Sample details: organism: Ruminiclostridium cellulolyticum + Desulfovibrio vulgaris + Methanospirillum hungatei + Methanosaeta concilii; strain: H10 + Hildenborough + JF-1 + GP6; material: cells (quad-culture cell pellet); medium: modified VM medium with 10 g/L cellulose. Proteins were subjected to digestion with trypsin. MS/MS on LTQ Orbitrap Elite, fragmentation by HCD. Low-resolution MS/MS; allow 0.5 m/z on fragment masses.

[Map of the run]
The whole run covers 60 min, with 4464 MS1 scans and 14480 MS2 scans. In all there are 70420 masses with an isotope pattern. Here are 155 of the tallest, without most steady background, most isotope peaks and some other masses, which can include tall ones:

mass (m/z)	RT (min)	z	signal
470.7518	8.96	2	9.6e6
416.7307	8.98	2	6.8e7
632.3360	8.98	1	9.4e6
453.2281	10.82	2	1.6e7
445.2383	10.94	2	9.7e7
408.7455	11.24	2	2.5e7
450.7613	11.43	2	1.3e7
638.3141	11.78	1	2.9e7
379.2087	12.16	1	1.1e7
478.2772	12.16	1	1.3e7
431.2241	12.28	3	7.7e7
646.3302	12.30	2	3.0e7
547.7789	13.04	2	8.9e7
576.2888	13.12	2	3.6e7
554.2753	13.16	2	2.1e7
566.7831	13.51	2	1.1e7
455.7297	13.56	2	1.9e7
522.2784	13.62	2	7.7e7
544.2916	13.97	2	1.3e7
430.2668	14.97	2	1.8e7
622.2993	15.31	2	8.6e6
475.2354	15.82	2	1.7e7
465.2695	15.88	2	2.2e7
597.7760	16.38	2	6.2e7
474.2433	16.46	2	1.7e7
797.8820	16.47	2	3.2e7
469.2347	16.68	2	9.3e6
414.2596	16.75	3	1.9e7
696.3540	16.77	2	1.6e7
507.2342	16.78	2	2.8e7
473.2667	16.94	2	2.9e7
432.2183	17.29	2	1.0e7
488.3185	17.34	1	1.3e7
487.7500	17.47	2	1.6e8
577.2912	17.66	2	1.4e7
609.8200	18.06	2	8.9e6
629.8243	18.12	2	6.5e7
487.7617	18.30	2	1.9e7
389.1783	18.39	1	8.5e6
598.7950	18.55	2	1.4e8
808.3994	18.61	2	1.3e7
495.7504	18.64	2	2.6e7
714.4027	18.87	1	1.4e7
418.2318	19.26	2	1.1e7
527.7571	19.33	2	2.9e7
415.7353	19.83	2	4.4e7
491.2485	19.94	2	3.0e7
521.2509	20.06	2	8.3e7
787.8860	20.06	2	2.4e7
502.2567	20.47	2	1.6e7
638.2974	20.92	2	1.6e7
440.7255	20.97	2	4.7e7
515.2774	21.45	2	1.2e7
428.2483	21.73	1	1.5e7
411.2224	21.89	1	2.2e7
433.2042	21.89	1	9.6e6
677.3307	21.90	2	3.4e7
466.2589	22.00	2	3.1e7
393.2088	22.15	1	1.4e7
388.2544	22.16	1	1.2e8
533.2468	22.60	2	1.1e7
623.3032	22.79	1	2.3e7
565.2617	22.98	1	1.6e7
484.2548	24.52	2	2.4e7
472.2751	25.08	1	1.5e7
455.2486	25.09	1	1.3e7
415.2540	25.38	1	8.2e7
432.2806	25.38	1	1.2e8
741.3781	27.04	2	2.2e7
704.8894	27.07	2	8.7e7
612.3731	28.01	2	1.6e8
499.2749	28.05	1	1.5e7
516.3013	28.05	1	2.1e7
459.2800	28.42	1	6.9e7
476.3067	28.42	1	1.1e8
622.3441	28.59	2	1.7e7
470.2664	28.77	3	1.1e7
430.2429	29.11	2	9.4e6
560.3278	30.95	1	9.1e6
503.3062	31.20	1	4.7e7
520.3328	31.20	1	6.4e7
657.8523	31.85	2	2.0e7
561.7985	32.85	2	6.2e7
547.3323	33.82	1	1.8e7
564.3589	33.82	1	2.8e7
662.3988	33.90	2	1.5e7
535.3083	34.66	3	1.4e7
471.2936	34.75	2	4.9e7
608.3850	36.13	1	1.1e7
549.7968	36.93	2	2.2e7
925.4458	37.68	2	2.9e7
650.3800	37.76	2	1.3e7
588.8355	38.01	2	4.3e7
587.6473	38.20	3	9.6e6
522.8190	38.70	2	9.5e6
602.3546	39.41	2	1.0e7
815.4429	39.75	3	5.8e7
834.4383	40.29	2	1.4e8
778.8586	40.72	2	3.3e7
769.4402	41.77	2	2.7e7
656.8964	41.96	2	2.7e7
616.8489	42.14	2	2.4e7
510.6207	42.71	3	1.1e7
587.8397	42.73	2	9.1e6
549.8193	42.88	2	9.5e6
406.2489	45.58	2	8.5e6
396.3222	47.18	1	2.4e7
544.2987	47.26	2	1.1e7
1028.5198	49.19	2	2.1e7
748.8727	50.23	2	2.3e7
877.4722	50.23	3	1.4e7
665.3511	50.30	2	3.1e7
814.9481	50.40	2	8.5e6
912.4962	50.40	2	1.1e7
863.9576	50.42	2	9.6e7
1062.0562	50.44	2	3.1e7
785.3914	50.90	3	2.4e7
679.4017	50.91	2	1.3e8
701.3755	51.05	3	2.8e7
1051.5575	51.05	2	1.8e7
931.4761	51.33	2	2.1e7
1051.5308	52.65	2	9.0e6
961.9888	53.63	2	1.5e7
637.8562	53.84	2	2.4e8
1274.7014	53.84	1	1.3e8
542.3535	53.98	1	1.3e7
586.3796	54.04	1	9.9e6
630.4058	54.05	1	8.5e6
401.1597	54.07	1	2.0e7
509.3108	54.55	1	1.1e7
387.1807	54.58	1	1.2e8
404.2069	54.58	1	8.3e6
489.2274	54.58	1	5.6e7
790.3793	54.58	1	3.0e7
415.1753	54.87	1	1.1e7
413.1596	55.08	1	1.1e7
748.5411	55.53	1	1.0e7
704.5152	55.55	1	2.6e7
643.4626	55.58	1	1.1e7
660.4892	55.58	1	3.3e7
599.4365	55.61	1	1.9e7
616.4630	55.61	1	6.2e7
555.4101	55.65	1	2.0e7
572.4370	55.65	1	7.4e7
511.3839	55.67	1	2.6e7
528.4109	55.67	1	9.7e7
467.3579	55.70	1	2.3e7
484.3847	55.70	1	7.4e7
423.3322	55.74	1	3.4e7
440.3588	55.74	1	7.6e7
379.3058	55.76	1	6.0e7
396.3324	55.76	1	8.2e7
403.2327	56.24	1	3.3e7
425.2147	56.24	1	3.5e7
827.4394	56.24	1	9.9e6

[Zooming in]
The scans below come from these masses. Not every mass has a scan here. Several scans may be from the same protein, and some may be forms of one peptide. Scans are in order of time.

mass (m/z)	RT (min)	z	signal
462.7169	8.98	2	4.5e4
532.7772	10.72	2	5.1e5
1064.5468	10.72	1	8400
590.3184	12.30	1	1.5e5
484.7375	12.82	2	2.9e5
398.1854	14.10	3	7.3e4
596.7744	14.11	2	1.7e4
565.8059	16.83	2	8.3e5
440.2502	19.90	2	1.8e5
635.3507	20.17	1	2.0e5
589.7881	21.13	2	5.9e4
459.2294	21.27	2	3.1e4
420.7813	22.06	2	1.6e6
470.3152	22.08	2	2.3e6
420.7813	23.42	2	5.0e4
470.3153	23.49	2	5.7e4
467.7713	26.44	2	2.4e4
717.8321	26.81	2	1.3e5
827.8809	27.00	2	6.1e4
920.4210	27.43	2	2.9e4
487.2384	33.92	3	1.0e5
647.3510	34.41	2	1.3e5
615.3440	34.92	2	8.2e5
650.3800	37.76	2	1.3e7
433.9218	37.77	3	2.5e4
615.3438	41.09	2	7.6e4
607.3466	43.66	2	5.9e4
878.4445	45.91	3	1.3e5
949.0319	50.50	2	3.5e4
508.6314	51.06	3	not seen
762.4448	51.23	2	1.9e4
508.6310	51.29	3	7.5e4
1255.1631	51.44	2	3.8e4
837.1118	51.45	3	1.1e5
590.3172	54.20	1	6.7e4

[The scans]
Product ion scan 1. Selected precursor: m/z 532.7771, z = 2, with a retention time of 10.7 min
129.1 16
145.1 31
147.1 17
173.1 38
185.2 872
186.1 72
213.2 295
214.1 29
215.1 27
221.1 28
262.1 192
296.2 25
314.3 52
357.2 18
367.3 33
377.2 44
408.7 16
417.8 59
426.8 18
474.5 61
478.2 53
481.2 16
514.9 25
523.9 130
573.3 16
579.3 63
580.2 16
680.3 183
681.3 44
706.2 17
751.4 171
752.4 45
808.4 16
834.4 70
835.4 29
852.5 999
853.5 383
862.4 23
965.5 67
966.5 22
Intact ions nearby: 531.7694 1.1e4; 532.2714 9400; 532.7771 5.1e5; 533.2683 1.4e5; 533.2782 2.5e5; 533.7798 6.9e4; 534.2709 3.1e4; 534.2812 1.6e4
Marked peaks:
y1: 147.1
y2: 262.1
y3: 377.2
y4: 478.2
y5: 579.3
y6: 680.3
y7: 751.4
y8: 852.5
y9: 965.5
b2: 213.2
b3: 314.3
y1-H2O: 129.1
y8-H2O: 834.4
y8-H2O++: 417.8
b3-H2O: 296.2
b4-H2O: 367.3
a2: 185.2
parent-H2O++: 523.9
y5 iso1: 580.2
y6 iso1: 681.3
y7 iso1: 752.4
y8 iso1: 853.5
y9 iso1: 966.5
Leading candidate: VITATTTDDK 0.99

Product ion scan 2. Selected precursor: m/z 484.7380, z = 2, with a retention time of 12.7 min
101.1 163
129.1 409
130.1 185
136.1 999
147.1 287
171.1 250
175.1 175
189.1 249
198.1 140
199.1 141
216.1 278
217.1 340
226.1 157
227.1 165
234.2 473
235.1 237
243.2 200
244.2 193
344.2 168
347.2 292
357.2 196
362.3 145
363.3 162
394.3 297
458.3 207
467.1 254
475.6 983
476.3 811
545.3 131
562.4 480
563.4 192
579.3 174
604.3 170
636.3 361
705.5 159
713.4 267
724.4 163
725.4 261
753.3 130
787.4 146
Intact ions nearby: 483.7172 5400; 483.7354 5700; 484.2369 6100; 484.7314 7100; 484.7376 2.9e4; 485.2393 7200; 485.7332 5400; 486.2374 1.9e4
Marked peaks:
y1: 147.1
y2: 234.2
y3: 347.2
y5: 562.4
y6: 725.4
y6++: 363.3
b2: 244.2
y1-H2O: 129.1
y2-NH3: 217.1
y4-NH3: 458.3
y5-NH3: 545.3
b2-H2O: 226.1
b2-NH3: 227.1
b5-H2O: 604.3
a1: 101.1
a2 or y2-H2O: 216.1
parent-H2O++: 475.6
imm. Y: 136.1
y5 iso1: 563.4
Leading candidate: QDYSQLSK 0.99

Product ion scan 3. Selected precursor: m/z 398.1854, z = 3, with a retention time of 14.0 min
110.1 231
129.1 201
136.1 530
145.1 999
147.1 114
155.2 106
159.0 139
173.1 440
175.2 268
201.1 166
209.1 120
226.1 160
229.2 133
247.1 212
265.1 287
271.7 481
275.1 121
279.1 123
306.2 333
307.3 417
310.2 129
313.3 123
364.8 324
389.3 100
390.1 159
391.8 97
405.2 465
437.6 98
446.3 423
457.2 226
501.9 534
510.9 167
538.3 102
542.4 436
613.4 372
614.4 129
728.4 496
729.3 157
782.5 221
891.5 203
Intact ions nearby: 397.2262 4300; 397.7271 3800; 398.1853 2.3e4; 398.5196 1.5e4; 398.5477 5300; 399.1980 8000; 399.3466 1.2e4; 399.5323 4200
Marked peaks:
y1: 175.2
y2: 306.2
y3: 405.2
y4: 542.4
y4++: 271.7
y5: 613.4
y5++: 307.3
y6: 728.4
y6++: 364.8
y7: 891.5
y7++: 446.3
y8++: 510.9
b2: 173.1
b2-H2O: 155.2
a2: 145.1
imm. H: 110.1
imm. Y: 136.1
y5 iso1: 614.4
y6 iso1: 729.3
Leading candidate: TAEYDAHVMR 0.99

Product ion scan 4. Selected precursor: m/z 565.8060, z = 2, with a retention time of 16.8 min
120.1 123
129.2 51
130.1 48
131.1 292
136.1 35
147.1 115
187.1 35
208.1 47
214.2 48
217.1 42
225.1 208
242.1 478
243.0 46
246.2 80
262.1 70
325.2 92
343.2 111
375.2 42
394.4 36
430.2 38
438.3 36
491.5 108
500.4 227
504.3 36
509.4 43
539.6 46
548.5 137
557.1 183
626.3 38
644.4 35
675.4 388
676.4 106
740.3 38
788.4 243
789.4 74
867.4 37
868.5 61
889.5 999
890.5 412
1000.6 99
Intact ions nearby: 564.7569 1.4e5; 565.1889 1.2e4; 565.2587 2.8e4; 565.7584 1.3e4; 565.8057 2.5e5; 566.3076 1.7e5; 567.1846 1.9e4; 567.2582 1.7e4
Marked peaks:
y1: 147.1
y2: 246.2
y3: 375.2
y4: 504.3
y6: 675.4
y7: 788.4
y8: 889.5
y9++: 509.4
b2: 242.1
b3: 343.2
y1-H2O: 129.2
y9-NH3: 1000.6
y9-H2O++: 500.4
b2-NH3: 225.1
b3-H2O: 325.2
b4-H2O: 438.3
b8-H2O: 867.4
b8-NH3: 868.5
a2: 214.2
parent-H2O++: 557.1
y6 iso1: 676.4
y7 iso1: 789.4
y8 iso1: 890.5
Leading candidate: LQTIGNEEVK 0.99

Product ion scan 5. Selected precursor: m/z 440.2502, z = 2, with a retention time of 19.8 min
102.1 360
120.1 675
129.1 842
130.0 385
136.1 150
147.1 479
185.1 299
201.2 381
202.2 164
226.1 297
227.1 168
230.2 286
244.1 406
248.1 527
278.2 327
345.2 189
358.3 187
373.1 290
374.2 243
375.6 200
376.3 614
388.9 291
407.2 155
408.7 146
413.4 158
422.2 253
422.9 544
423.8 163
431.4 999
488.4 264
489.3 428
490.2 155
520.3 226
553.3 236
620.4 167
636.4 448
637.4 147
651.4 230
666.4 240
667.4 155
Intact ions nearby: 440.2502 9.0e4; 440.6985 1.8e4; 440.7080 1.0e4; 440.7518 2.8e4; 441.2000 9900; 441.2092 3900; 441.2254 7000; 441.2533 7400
Marked peaks:
y1: 147.1
y2: 248.1
y3: 376.3
y4: 489.3
y5: 636.4
b2: 244.1
y1-H2O: 129.1
y2-H2O: 230.2
y3-H2O: 358.3
b2-H2O: 226.1
b3-H2O: 373.1
a1: 102.1
parent-H2O++: 431.4
imm. F: 120.1
y4 iso1: 490.2
y5 iso1: 637.4
Leading candidate: ENFLKTK 0.99

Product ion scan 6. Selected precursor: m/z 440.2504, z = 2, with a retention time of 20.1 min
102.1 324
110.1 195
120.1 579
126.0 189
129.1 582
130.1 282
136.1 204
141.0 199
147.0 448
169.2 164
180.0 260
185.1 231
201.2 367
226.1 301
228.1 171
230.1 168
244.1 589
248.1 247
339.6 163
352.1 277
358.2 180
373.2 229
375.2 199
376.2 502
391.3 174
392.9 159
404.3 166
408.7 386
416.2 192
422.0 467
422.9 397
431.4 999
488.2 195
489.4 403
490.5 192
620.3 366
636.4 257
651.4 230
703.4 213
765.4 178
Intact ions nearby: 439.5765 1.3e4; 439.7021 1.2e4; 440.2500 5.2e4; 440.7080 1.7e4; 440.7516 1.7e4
Same precursor as scan 5 and at about the same time. Recurring here: scan 5's b2, y1, y2, y3, y4 and y5.
Marked peaks:
y1: 147.0
y2: 248.1
y3: 376.2
y4: 489.4
y5: 636.4
b2: 244.1
b3: 391.3
y1-H2O: 129.1
y2-H2O: 230.1
y3-H2O: 358.2
b2-H2O: 226.1
b3-H2O: 373.2
a1: 102.1
parent-H2O++: 431.4
imm. F: 120.1
Leading candidate: ENFLKTK 0.99

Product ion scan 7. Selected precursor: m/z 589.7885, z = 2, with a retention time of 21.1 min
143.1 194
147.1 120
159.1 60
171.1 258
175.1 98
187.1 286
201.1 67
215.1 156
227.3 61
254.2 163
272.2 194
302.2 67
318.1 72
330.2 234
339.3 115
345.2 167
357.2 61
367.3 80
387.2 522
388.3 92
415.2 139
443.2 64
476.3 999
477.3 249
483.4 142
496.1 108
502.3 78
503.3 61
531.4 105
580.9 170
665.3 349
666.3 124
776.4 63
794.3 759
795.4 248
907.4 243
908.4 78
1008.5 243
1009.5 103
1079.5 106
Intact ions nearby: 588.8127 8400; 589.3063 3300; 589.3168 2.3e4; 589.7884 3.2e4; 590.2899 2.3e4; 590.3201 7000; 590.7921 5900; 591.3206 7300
Marked peaks:
y1: 175.1
y3: 387.2
y4: 502.3
y5: 665.3
y6: 794.3
y7: 907.4
y8: 1008.5
y9: 1079.5
b2: 171.1
b3: 272.2
y6-H2O: 776.4
y9-H2O++: 531.4
b3-H2O: 254.2
b4-H2O: 367.3
a2: 143.1
a4: 357.2
parent-H2O++: 580.9
y3 iso1: 388.3
y5 iso1: 666.3
y6 iso1: 795.4
y7 iso1: 908.4
y8 iso1: 1009.5
Leading candidate: VATIEYDPN[Deamidated]R 0.95

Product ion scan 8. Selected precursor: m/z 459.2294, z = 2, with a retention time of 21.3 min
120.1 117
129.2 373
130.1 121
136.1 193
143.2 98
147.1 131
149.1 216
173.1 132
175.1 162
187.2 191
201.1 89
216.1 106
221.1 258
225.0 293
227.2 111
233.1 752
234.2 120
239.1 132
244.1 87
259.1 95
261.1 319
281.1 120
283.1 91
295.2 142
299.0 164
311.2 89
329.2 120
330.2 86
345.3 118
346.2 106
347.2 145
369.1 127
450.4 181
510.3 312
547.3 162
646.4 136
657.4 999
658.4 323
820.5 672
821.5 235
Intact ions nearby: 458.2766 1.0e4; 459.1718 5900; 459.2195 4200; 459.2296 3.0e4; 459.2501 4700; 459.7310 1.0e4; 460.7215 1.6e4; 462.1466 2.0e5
Marked peaks:
y1: 175.1
y3: 347.2
y4: 510.3
y5: 657.4
y6: 820.5
b2: 261.1
y2-NH3: 259.1
a2: 233.1
y3-H2O or y5++: 329.2
parent-H2O++: 450.4
imm. F: 120.1
imm. Y: 136.1
y5 iso1: 658.4
y6 iso1: 821.5
Leading candidate: PYFYATR 0.99

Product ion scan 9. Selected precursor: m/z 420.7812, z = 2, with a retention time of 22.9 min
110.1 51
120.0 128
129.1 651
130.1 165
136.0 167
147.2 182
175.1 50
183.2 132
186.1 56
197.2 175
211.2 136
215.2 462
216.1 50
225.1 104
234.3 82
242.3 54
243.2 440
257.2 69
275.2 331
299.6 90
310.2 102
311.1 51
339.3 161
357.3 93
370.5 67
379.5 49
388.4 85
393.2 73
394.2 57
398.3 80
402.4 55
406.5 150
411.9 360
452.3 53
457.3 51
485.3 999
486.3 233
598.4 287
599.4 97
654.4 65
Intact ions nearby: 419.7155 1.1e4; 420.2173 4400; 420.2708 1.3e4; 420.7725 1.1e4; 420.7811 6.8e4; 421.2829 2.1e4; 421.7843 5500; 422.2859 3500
Marked peaks:
y1: 147.2
y2: 275.2
y3: 388.4
y4: 485.3
y5: 598.4
b2: 243.2
y1-H2O: 129.1
y2-H2O: 257.2
b2-H2O: 225.1
a2: 215.2
parent-H2O++: 411.9
y4 iso1: 486.3
y5 iso1: 599.4
Leading candidate: ELLPIKK 0.99

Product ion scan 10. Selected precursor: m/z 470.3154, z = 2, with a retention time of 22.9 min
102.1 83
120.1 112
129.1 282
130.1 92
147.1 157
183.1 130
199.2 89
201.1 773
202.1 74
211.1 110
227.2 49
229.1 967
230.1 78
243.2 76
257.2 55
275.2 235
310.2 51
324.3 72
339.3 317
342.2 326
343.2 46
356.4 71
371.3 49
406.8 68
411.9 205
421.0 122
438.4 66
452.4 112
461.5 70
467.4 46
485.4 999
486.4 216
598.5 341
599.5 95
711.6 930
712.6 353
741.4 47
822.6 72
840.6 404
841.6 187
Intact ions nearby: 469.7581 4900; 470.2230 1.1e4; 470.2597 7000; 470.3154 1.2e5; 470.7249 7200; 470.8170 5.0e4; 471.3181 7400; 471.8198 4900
Compared with scan 9, this peptide measures about 99.07 Da heavier. The two peak together, so the shorter may have broken off the longer in the ion source. Shared peaks include scan 9's y1, y2, y4 and y5. Shifted by that mass: scan 9's b2 to 342.2 (b3 here).
Marked peaks:
y1: 147.1
y2: 275.2
y4: 485.4
y4++: 243.2
y5: 598.5
y6: 711.6
y6++: 356.4
y7: 840.6
y7++: 421.0
b2: 229.1
b3: 342.2
y1-H2O: 129.1
y2-H2O: 257.2
y3-NH3: 371.3
y4-H2O: 467.4
y7-H2O: 822.6
y7-H2O++: 411.9
b2-H2O: 211.1
b3-H2O: 324.3
a2: 201.1
parent-H2O++: 461.5
y4 iso1: 486.4
y5 iso1: 599.5
y6 iso1: 712.6
y7 iso1: 841.6
Leading candidate: VELLPIKK 0.99

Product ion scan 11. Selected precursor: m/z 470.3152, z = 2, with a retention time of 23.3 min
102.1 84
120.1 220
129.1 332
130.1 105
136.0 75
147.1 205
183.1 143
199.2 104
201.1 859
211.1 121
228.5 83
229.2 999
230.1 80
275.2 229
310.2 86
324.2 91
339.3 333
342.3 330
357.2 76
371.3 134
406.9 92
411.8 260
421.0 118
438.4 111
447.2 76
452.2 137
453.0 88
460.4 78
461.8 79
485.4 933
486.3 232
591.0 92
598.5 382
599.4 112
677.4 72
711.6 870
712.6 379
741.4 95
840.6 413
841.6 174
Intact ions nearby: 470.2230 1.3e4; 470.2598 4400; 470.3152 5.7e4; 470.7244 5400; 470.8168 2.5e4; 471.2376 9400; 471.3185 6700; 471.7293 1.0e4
Same precursor as scan 10 and at about the same time. Recurring here: scan 10's b3, y1, y2, y4, y5, y6, y7 and y7++.
Marked peaks:
y1: 147.1
y2: 275.2
y4: 485.4
y5: 598.5
y6: 711.6
y7: 840.6
y7++: 421.0
b2: 229.2
b3: 342.3
y1-H2O: 129.1
y3-NH3: 371.3
y7-H2O++: 411.8
b2-H2O: 211.1
b3-H2O: 324.2
a2: 201.1
y4 iso1: 486.3
y5 iso1: 599.4
y6 iso1: 712.6
y7 iso1: 841.6
Leading candidate: VELLPIKK 0.99

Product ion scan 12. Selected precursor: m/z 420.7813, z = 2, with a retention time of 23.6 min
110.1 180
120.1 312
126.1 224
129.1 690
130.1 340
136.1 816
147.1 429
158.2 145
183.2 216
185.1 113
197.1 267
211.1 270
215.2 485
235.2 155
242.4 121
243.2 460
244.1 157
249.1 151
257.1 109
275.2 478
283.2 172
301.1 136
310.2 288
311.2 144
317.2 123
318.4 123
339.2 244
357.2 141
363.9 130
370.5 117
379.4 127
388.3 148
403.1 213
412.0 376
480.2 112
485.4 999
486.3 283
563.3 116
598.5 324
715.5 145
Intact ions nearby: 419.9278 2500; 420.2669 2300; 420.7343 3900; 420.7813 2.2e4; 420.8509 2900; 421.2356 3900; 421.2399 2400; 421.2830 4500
Same precursor as scan 9. Shared peaks include scan 9's b2, y1, y2, y3, y4 and y5.
Marked peaks:
y1: 147.1
y2: 275.2
y3: 388.3
y4: 485.4
y5: 598.5
b2: 243.2
y1-H2O: 129.1
a2: 215.2
parent-H2O++: 412.0
y4 iso1: 486.3
Leading candidate: ELLPIKK 0.99

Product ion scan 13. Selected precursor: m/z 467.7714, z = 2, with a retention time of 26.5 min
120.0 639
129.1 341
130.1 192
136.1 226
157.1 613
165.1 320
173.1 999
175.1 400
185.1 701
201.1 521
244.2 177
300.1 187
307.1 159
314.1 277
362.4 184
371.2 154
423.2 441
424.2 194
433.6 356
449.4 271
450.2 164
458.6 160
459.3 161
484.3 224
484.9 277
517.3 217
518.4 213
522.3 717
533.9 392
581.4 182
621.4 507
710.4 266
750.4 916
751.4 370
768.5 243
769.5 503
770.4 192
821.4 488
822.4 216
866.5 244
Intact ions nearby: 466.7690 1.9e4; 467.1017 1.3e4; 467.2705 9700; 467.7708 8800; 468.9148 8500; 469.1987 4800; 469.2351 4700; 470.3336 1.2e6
Marked peaks:
y1: 175.1
y3: 423.2
y4: 522.3
y5: 621.4
y6: 750.4
y7: 821.4
b2: 185.1
b3: 314.1
a5: 484.3
a2 or y1-H2O: 157.1
parent-H2O++: 458.6
imm. F: 120.0
y6 iso1: 751.4
y7 iso1: 822.4
Leading candidate: LAEVVFTR 0.99

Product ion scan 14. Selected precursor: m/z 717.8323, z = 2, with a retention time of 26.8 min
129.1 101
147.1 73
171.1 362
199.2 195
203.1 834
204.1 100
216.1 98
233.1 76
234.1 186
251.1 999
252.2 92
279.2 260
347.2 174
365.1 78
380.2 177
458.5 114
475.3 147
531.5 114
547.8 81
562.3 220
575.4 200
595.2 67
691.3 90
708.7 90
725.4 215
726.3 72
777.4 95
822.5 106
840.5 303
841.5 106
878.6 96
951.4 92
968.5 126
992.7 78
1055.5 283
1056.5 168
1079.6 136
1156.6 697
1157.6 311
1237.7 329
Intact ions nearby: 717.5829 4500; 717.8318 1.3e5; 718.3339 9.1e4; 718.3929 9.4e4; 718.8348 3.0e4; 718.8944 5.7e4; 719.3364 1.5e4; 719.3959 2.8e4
Against scan 2, the neutral mass is about 466.19 Da heavier. Shared peaks include that scan's y1, y2, y3, y5 and y6.
Marked peaks:
y1: 147.1
y2: 234.1
y3: 347.2
y4: 475.3
y5: 562.3
y6: 725.4
y7: 840.5
y8: 968.5
y9: 1055.5
y10: 1156.6
b2: 279.2
b3: 380.2
b5: 595.2
y1-H2O: 129.1
y7-H2O: 822.5
y8-NH3: 951.4
a2: 251.1
parent-H2O++: 708.7
y6 iso1: 726.3
y7 iso1: 841.5
y9 iso1: 1056.5
y10 iso1: 1157.6
Leading candidate: FMTSQDYSQLSK 0.99

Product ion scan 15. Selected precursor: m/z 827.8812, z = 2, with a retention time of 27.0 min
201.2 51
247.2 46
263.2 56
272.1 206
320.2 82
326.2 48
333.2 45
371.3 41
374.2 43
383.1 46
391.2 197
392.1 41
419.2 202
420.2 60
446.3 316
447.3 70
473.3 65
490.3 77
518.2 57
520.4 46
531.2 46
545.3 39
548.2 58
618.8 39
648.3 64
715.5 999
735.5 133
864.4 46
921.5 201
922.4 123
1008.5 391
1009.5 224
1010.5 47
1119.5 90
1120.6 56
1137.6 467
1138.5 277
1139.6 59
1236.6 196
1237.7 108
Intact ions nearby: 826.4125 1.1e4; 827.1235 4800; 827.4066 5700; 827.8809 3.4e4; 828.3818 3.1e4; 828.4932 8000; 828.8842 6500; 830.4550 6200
Marked peaks:
y3: 333.2
y4: 446.3
y6: 648.3
y7: 735.5
y8: 864.4
y9: 921.5
y10: 1008.5
y11: 1137.6
y12: 1236.6
y12++: 618.8
b3: 272.1
b4: 419.2
b5: 518.2
y11-H2O: 1119.5
a4: 391.2
a5: 490.3
b4 iso1: 420.2
y4 iso1: 447.3
y9 iso1: 922.4
y10 iso1: 1009.5
y11 iso1: 1138.5
y12 iso1: 1237.7
Leading candidate: VGDFVESGESSDIRTG 0.99

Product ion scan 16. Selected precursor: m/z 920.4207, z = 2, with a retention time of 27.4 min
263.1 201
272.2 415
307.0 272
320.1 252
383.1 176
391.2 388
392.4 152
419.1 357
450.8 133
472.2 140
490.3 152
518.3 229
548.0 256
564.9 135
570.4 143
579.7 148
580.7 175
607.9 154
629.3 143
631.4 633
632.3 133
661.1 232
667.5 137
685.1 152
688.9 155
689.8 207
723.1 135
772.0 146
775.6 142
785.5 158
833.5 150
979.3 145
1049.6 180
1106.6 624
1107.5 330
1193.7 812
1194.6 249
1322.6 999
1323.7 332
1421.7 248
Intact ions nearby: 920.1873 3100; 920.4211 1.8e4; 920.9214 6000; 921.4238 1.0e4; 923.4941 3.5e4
Against scan 15, this peptide measures about 185.08 Da heavier. The peaks in common include that scan's b3 and b4. Shifted by that mass: scan 15's y4 to 631.4 (y6 here), y6 to 833.5 (y8 here), y8 to 1049.6 (y10 here), y9 to 1106.6 (y11 here), y10 to 1193.7 (y12 here).
Marked peaks:
y6: 631.4
y8: 833.5
y10: 1049.6
y11: 1106.6
y12: 1193.7
y13: 1322.6
y14: 1421.7
b3: 272.2
b4: 419.1
b6-H2O: 629.3
a4: 391.2
a5: 490.3
y5 or b5: 518.3
y6 iso1: 632.3
y11 iso1: 1107.5
y12 iso1: 1194.6
y13 iso1: 1323.7
Leading candidate: VGDFVESGESSDIRTGNA 0.99

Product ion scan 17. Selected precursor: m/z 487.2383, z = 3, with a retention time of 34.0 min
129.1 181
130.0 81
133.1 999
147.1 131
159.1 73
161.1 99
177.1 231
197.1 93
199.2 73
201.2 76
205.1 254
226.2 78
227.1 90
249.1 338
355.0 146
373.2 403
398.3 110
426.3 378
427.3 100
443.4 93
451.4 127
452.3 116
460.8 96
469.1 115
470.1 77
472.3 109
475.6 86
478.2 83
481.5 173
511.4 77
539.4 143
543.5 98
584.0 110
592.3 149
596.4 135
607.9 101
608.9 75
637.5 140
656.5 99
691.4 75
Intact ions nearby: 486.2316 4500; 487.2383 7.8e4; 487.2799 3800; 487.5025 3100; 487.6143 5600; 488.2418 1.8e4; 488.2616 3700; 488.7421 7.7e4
Marked peaks: no assignments
Leading candidate: unknown

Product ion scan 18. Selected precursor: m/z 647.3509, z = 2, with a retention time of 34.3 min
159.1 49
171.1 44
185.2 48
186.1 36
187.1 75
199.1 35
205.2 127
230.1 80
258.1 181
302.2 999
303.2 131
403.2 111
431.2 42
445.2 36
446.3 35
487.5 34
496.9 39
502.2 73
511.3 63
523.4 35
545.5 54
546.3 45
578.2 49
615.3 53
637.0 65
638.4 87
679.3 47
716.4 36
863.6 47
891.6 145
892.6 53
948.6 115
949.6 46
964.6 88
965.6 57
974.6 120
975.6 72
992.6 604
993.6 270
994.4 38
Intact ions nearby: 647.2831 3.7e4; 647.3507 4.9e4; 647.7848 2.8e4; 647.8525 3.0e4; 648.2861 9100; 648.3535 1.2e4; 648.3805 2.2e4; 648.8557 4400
Marked peaks:
y1: 205.2
y2: 302.2
y3: 403.2
y4: 502.2
b2: 185.2
b5: 511.3
b9: 891.6
b10: 992.6
y1-H2O: 187.1
b10-H2O: 974.6
a9: 863.6
a10: 964.6
parent-H2O++: 638.4
imm. W: 159.1
b9 iso1: 892.6
b10 iso1: 993.6
Leading candidate: SPIGRPSPVTPW 0.99

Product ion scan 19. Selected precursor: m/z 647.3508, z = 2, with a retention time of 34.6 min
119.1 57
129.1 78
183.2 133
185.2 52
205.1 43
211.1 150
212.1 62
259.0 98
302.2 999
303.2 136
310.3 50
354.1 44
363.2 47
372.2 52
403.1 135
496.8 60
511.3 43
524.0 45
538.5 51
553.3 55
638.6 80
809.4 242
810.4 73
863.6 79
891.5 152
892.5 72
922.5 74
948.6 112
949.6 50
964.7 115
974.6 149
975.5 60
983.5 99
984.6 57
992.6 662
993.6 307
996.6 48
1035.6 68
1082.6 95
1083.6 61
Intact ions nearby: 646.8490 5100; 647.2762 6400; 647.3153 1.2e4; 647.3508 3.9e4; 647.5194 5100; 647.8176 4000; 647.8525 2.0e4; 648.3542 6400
The same precursor as scan 18 and at about the same time. Recurring here: that scan's b2, b5, b9, b10, y1, y2 and y3.
Marked peaks:
y1: 205.1
y2: 302.2
y3: 403.1
y9: 996.6
b2: 185.2
b5: 511.3
b9: 891.5
b10: 992.6
y8-NH3: 922.5
b10-H2O: 974.6
a9: 863.6
a10: 964.7
parent-H2O++: 638.6
b9 iso1: 892.5
b10 iso1: 993.6
Leading candidate: SPIGRPSPVTPW 0.99

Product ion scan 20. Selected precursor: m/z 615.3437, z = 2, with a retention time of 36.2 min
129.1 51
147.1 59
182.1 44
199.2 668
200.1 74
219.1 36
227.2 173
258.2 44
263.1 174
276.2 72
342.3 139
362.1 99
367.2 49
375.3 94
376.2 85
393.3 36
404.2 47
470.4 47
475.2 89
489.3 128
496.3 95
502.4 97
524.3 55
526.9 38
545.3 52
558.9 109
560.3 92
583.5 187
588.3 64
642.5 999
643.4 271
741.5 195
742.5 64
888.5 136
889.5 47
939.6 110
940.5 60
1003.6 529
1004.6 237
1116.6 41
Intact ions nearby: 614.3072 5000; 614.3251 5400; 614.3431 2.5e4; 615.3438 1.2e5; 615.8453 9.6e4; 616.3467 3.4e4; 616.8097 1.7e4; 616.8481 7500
Marked peaks:
y1: 147.1
y2: 276.2
y3: 375.3
y5: 545.3
y6: 642.5
y7: 741.5
y8: 888.5
y9: 1003.6
y9++: 502.4
y10: 1116.6
y10++: 558.9
b2: 227.2
b3: 342.3
b4: 489.3
b5: 588.3
y1-H2O: 129.1
y2-H2O: 258.2
y4-H2O: 470.4
a2: 199.2
a5: 560.3
y6 iso1: 643.4
y8 iso1: 889.5
y9 iso1: 1004.6
Leading candidate: LLDM[Oxidation]VPGIVEK 0.99

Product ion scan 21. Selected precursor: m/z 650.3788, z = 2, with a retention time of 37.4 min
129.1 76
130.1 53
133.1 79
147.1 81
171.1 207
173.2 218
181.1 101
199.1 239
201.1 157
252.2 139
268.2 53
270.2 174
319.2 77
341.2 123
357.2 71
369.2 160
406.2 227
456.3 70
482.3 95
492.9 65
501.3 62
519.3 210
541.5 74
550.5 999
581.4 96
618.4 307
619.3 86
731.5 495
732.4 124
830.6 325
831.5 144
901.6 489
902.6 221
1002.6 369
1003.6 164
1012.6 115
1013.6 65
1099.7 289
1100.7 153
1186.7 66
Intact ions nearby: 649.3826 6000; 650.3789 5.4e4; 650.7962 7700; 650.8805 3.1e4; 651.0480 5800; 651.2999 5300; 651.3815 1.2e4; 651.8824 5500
Marked peaks:
y1: 147.1
y3: 319.2
y4: 406.2
y5: 519.3
y6: 618.4
y7: 731.5
y8: 830.6
y9: 901.6
y10: 1002.6
y11: 1099.7
y11++: 550.5
y12: 1186.7
b2: 201.1
y1-H2O: 129.1
y5-H2O: 501.3
y7-H2O++: 357.2
y10-H2O++: 492.9
a2: 173.2
a3: 270.2
y6 iso1: 619.3
y7 iso1: 732.4
y8 iso1: 831.5
y9 iso1: 902.6
y10 iso1: 1003.6
y11 iso1: 1100.7
Leading candidate: ISPTAVLVISGDK 0.99

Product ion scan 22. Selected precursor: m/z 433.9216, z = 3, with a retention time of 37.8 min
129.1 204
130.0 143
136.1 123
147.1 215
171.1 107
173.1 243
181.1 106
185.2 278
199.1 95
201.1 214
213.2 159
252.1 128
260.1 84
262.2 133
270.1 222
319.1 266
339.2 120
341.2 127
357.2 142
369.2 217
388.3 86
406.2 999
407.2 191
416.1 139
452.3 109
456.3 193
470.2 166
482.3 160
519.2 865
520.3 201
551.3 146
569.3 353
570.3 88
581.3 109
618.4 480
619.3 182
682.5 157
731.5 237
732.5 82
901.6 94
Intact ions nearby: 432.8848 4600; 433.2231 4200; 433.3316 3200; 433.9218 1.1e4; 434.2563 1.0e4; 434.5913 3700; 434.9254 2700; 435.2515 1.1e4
The same neutral mass as scan 21, at another charge and at about the same time. The peaks in common include scan 21's b2, y1, y3, y4, y5, y6, y7 and y9.
Marked peaks:
y1: 147.1
y2: 262.2
y3: 319.1
y4: 406.2
y5: 519.2
y5++: 260.1
y6: 618.4
y7: 731.5
y8++: 416.1
y9: 901.6
b2: 201.1
b5: 470.2
b6: 569.3
b7: 682.5
y1-H2O: 129.1
y7-H2O++: 357.2
b5-H2O: 452.3
b6-H2O: 551.3
b10-H2O++: 482.3
a2: 173.1
a3: 270.1
y4 iso1: 407.2
y5 iso1: 520.3
b6 iso1: 570.3
y6 iso1: 619.3
y7 iso1: 732.5
Leading candidate: ISPTAVLVISGDK 0.99

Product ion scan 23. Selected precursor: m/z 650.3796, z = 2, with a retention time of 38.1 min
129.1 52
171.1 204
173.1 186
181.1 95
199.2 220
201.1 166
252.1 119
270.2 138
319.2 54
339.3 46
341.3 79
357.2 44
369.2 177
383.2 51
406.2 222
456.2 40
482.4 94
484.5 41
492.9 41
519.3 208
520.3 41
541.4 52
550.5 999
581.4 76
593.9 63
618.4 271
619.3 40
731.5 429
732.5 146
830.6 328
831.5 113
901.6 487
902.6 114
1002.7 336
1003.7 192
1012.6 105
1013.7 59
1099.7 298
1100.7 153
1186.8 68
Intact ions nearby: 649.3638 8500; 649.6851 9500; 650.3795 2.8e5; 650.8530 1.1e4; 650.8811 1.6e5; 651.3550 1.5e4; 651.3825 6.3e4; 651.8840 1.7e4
Same precursor as scan 21. The peaks in common include scan 21's y6, y7, y8, y9, y10, y11, y11++ and y12.
Marked peaks:
y3: 319.2
y4: 406.2
y5: 519.3
y6: 618.4
y7: 731.5
y8: 830.6
y9: 901.6
y10: 1002.7
y11: 1099.7
y11++: 550.5
y12: 1186.8
y12++: 593.9
b2: 201.1
y1-H2O: 129.1
y10-H2O++: 492.9
a2: 173.1
a3: 270.2
y5 iso1: 520.3
y6 iso1: 619.3
y7 iso1: 732.5
y8 iso1: 831.5
y9 iso1: 902.6
y10 iso1: 1003.7
y11 iso1: 1100.7
Leading candidate: ISPTAVLVISGDK 0.99

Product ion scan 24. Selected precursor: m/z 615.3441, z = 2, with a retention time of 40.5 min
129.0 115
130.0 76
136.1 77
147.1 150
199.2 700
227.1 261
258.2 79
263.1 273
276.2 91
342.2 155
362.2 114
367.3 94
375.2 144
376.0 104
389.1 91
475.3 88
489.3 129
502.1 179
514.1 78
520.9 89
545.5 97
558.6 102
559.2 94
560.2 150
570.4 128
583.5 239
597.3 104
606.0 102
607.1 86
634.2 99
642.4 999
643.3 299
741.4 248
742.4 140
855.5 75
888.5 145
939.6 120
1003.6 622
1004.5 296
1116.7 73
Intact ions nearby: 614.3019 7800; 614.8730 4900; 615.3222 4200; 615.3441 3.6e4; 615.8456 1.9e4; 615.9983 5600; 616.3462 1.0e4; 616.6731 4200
Same precursor as scan 20, but 4 min later. Recurring here: that scan's y2, y3, y5, y6, y7, y8, y9 and y10.
Marked peaks:
y1: 147.1
y2: 276.2
y3: 375.2
y5: 545.5
y6: 642.4
y7: 741.4
y8: 888.5
y9: 1003.6
y10: 1116.7
b2: 227.1
b3: 342.2
b4: 489.3
b8: 855.5
y1-H2O: 129.0
y2-H2O: 258.2
a2: 199.2
y6 iso1: 643.3
y9 iso1: 1004.5
Leading candidate: LLDM[Oxidation]VPGIVEK 0.99

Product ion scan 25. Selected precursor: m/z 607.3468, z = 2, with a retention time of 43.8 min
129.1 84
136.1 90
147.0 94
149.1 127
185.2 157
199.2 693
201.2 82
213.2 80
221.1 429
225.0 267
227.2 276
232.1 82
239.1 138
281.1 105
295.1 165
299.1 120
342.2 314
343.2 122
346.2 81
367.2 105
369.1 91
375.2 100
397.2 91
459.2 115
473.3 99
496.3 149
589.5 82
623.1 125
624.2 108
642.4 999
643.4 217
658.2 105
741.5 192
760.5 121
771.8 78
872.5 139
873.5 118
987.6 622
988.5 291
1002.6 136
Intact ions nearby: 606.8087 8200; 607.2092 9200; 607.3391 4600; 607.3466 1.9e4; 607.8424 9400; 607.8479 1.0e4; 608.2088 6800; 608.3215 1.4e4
Relative to scan 20, this peptide measures about 15.99 Da lighter. Shared peaks include scan 20's b2, b3, y1, y3, y6 and y7. Moved by the same mass: scan 20's b4 to 473.3, y8 to 872.5, y9 to 987.6.
Marked peaks:
y1: 147.0
y3: 375.2
y6: 642.4
y7: 741.5
y8: 872.5
y9: 987.6
b2: 227.2
b3: 342.2
b4: 473.3
y1-H2O: 129.1
a2: 199.2
y6 iso1: 643.4
y9 iso1: 988.5
Leading candidate: LLDMVPGIVEK 0.99

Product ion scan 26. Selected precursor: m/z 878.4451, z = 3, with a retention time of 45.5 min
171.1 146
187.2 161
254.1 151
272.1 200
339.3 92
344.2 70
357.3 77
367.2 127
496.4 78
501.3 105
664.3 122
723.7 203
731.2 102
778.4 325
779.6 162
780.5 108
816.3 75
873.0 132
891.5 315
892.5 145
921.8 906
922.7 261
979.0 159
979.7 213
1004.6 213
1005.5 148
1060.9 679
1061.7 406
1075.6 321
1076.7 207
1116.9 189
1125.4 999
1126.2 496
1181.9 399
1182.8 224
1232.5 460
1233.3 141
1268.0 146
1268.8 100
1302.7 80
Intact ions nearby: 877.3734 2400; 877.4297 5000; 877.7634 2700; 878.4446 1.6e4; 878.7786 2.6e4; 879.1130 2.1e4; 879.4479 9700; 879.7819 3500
Marked peaks:
y5: 501.3
y6: 664.3
y7: 778.4
y8: 891.5
y9: 1004.6
y10: 1075.6
y12: 1302.7
y16++: 873.0
y17++: 921.8
y18++: 979.0
y19++: 1060.9
y20++: 1125.4
y21++: 1181.9
y22++: 1232.5
y23++: 1268.0
b2: 171.1
b3: 272.1
b6++: 339.3
b13++: 723.7
b4-H2O: 367.2
b5-H2O: 496.4
a4: 357.3
y7 iso1: 779.6
y8 iso1: 892.5
y9 iso1: 1005.5
y10 iso1: 1076.7
Leading candidate: VATIEYDPNRTANIALLNYADGE[Dehydrated]K 0.70 or VATIEYDPNRTANIALLNYAD[Dehydrated]GEK 0.15 or other 0.15
Same sequence; the site is what is uncertain.

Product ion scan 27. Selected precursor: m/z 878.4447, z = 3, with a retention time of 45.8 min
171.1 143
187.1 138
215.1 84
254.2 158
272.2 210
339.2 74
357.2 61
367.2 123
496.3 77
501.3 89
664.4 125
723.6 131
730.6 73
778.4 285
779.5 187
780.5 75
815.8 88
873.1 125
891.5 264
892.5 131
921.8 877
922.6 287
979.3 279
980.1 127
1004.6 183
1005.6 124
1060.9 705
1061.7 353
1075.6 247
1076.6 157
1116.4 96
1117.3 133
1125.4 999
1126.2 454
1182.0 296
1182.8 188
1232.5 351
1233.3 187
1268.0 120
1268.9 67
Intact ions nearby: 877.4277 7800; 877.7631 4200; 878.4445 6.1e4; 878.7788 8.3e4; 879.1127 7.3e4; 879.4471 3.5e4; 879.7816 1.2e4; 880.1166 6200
Marked peaks:
y5: 501.3
y6: 664.4
y7: 778.4
y8: 891.5
y9: 1004.6
y10: 1075.6
y16++: 873.1
y17++: 921.8
y18++: 979.3
y19++: 1060.9
y20++: 1125.4
y21++: 1182.0
y22++: 1232.5
y23++: 1268.0
b2: 171.1
b3: 272.2
b6++: 339.2
b13++: 723.6
b3-H2O: 254.2
b4-H2O: 367.2
b5-H2O: 496.3
a4: 357.2
y7 iso1: 779.5
y8 iso1: 892.5
y9 iso1: 1005.6
y10 iso1: 1076.6
Leading candidate: VATIEYDPNRTANIALLNYADGE[Dehydrated]K 0.70 or VATIEYDPNRTANIALLNYAD[Dehydrated]GEK 0.15 or other 0.15
Same sequence; the site is what is uncertain.

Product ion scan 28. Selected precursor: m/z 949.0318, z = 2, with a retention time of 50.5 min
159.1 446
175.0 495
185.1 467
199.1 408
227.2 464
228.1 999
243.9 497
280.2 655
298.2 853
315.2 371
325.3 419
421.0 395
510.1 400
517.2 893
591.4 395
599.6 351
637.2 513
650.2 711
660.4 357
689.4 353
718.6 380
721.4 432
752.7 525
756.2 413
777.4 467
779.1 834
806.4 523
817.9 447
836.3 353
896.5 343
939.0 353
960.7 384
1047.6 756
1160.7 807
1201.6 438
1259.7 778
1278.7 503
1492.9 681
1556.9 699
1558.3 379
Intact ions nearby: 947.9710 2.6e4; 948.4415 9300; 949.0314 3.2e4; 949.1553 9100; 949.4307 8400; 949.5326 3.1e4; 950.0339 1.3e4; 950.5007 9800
Marked peaks:
y1: 175.0
y9: 960.7
y10: 1047.6
y11: 1160.7
y12: 1259.7
y15: 1556.9
y15++: 779.1
b2: 228.1
Leading candidate: INIPSIVISGGPM[Oxidation]LSLNR 0.90

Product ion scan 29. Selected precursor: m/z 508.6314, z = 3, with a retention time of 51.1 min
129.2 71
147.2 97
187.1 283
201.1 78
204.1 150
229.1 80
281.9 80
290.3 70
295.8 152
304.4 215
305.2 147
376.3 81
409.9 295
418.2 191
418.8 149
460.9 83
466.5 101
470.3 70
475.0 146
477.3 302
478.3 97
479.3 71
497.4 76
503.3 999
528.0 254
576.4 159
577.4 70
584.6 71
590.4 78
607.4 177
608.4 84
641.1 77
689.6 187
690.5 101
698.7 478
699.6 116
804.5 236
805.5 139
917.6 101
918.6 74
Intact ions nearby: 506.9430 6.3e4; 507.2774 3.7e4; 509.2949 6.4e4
Marked peaks:
y1: 147.2
y2: 204.1
y4: 376.3
y5: 477.3
y6: 576.4
y8: 804.5
y9: 917.6
y10++: 528.0
y11++: 584.6
y12++: 641.1
y13++: 698.7
b4: 470.3
b5: 607.4
b5++: 304.4
b7++: 418.2
b8++: 475.0
y1-H2O: 129.2
y2-NH3: 187.1
b5-NH3: 590.4
y7 or b13++: 689.6
y5 iso1: 478.3
y6 iso1: 577.4
b5 iso1: 608.4
y8 iso1: 805.5
y9 iso1: 918.6
Leading candidate: KDLLHLDLVTATGK 0.99

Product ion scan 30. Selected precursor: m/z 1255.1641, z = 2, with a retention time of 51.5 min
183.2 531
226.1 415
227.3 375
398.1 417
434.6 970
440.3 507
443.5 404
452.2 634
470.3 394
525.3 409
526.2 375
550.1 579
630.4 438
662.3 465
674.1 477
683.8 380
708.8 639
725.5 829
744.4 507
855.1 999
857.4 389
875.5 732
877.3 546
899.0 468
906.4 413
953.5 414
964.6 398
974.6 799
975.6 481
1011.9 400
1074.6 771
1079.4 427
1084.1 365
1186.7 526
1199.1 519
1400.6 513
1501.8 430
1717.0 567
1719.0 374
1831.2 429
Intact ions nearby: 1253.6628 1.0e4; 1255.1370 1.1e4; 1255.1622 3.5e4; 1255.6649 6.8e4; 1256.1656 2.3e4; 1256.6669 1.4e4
Marked peaks:
y6: 630.4
y7: 744.4
y8: 875.5
y9: 974.6
y11: 1186.7
y16: 1717.0
b5: 470.3
b5-H2O: 452.2
b7-H2O: 662.3
y9 iso1: 975.6
Leading candidate: EPVGSPILDTTNVLVVMNGPSLEK 0.90

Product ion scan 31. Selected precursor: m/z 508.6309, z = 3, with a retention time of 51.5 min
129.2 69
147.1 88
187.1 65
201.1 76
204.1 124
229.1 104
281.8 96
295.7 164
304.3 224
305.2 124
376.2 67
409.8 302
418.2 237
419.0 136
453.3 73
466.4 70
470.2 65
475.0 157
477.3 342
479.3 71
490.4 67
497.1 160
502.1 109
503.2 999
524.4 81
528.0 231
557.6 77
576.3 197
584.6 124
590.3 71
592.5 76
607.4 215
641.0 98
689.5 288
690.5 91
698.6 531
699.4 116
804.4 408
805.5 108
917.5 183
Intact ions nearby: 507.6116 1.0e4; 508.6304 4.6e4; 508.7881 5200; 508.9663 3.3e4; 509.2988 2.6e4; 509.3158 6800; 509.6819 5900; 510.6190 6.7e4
The same precursor as scan 29 and at about the same time. The peaks in common include that scan's y5, y6, y8, y9, y10++, y11++, y12++ and y13++.
Marked peaks:
y1: 147.1
y2: 204.1
y3: 305.2
y4: 376.2
y5: 477.3
y6: 576.3
y8: 804.4
y9: 917.5
y10++: 528.0
y11++: 584.6
y12++: 641.0
y13++: 698.6
b4: 470.2
b5: 607.4
b5++: 304.3
b7++: 418.2
b8++: 475.0
b9++: 524.4
y1-H2O: 129.2
y2-NH3: 187.1
b4-NH3: 453.3
b5-NH3: 590.3
y7 or b13++: 689.5
y8 iso1: 805.5
Leading candidate: KDLLHLDLVTATGK 0.99

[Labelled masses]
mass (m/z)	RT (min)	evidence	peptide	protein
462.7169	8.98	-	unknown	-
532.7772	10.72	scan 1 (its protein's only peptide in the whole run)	VITATTTDDK	Basal-body rod modification protein FlgD (B8I3P7) (rests on one peptide)
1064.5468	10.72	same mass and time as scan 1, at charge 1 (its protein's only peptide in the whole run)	VITATTTDDK	Basal-body rod modification protein FlgD (B8I3P7) (rests on one peptide)
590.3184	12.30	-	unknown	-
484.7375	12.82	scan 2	QDYSQLSK	rplB
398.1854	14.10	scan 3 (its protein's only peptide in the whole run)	TAEYDAHVMR	Conserved domain protein (Q72DI0) (rests on one peptide)
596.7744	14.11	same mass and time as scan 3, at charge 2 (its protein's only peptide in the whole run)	TAEYDAHVMR	Conserved domain protein (Q72DI0) (rests on one peptide)
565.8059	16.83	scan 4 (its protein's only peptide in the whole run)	LQTIGNEEVK	Uncharacterized protein (B8I232) (rests on one peptide)
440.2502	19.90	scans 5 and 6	ENFLKTK	Sporulation protein YtfJ (B8I5U6)
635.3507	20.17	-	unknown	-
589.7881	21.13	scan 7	VATIEYDPN[Deamidated]R	rplB
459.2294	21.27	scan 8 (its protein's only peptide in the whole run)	PYFYATR	Radical SAM domain protein (B8I173) (rests on one peptide)
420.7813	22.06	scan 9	ELLPIKK	Sporulation protein YtfJ (B8I5U6)
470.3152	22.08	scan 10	VELLPIKK	Sporulation protein YtfJ (B8I5U6)
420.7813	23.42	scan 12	ELLPIKK	Sporulation protein YtfJ (B8I5U6)
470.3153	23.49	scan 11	VELLPIKK	Sporulation protein YtfJ (B8I5U6)
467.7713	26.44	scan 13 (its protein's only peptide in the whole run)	LAEVVFTR	secE (rests on one peptide)
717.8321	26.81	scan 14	FMTSQDYSQLSK	rplB
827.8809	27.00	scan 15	VGDFVESGESSDIRTG	rplB
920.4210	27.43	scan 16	VGDFVESGESSDIRTGNA	rplB
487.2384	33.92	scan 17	unknown	-
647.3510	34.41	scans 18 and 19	SPIGRPSPVTPW	rplB
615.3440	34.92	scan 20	LLDM[Oxidation]VPGIVEK	Sporulation protein YtfJ (B8I5U6)
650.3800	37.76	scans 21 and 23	ISPTAVLVISGDK	Sporulation protein YtfJ (B8I5U6)
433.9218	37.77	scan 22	ISPTAVLVISGDK	Sporulation protein YtfJ (B8I5U6)
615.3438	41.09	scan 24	LLDM[Oxidation]VPGIVEK	Sporulation protein YtfJ (B8I5U6)
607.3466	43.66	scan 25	LLDMVPGIVEK	Sporulation protein YtfJ (B8I5U6)
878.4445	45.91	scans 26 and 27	VATIEYDPNRTANIALLNYADGE[Dehydrated]K (site uncertain)	rplB
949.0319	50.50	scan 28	INIPSIVISGGPM[Oxidation]LSLNR	ilvD
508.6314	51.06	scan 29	KDLLHLDLVTATGK	ilvD
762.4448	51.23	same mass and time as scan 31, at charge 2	KDLLHLDLVTATGK	ilvD
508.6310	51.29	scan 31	KDLLHLDLVTATGK	ilvD
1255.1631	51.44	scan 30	EPVGSPILDTTNVLVVMNGPSLEK	Pyruvate ferredoxin/flavodoxin oxidoreductase (B8I6P6)
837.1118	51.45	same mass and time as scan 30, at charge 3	EPVGSPILDTTNVLVVMNGPSLEK	Pyruvate ferredoxin/flavodoxin oxidoreductase (B8I6P6)
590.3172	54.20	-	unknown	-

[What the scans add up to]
- Scans 2, 7, 14, 15, 16, 18, 19, 26 and 27: 7 peptides of Large ribosomal subunit protein uL2 (rplB, B8I7Y2). These scans cover residues 15-26, 78-101, 112-129 and 239-250 of its 277 residues.
- Scans 5, 6, 9, 10, 11, 12, 20, 21, 22, 23, 24 and 25: 5 peptides of Sporulation protein YtfJ (Ccel_0378, B8I5U6). These scans cover residues 19-25, 75-95 and 102-112 of its 129 residues.
- Scans 28, 29 and 31: 2 peptides of Dihydroxy-acid dehydratase (ilvD, B8I5A9). These scans cover residues 133-150 and 330-343 of its 552 residues.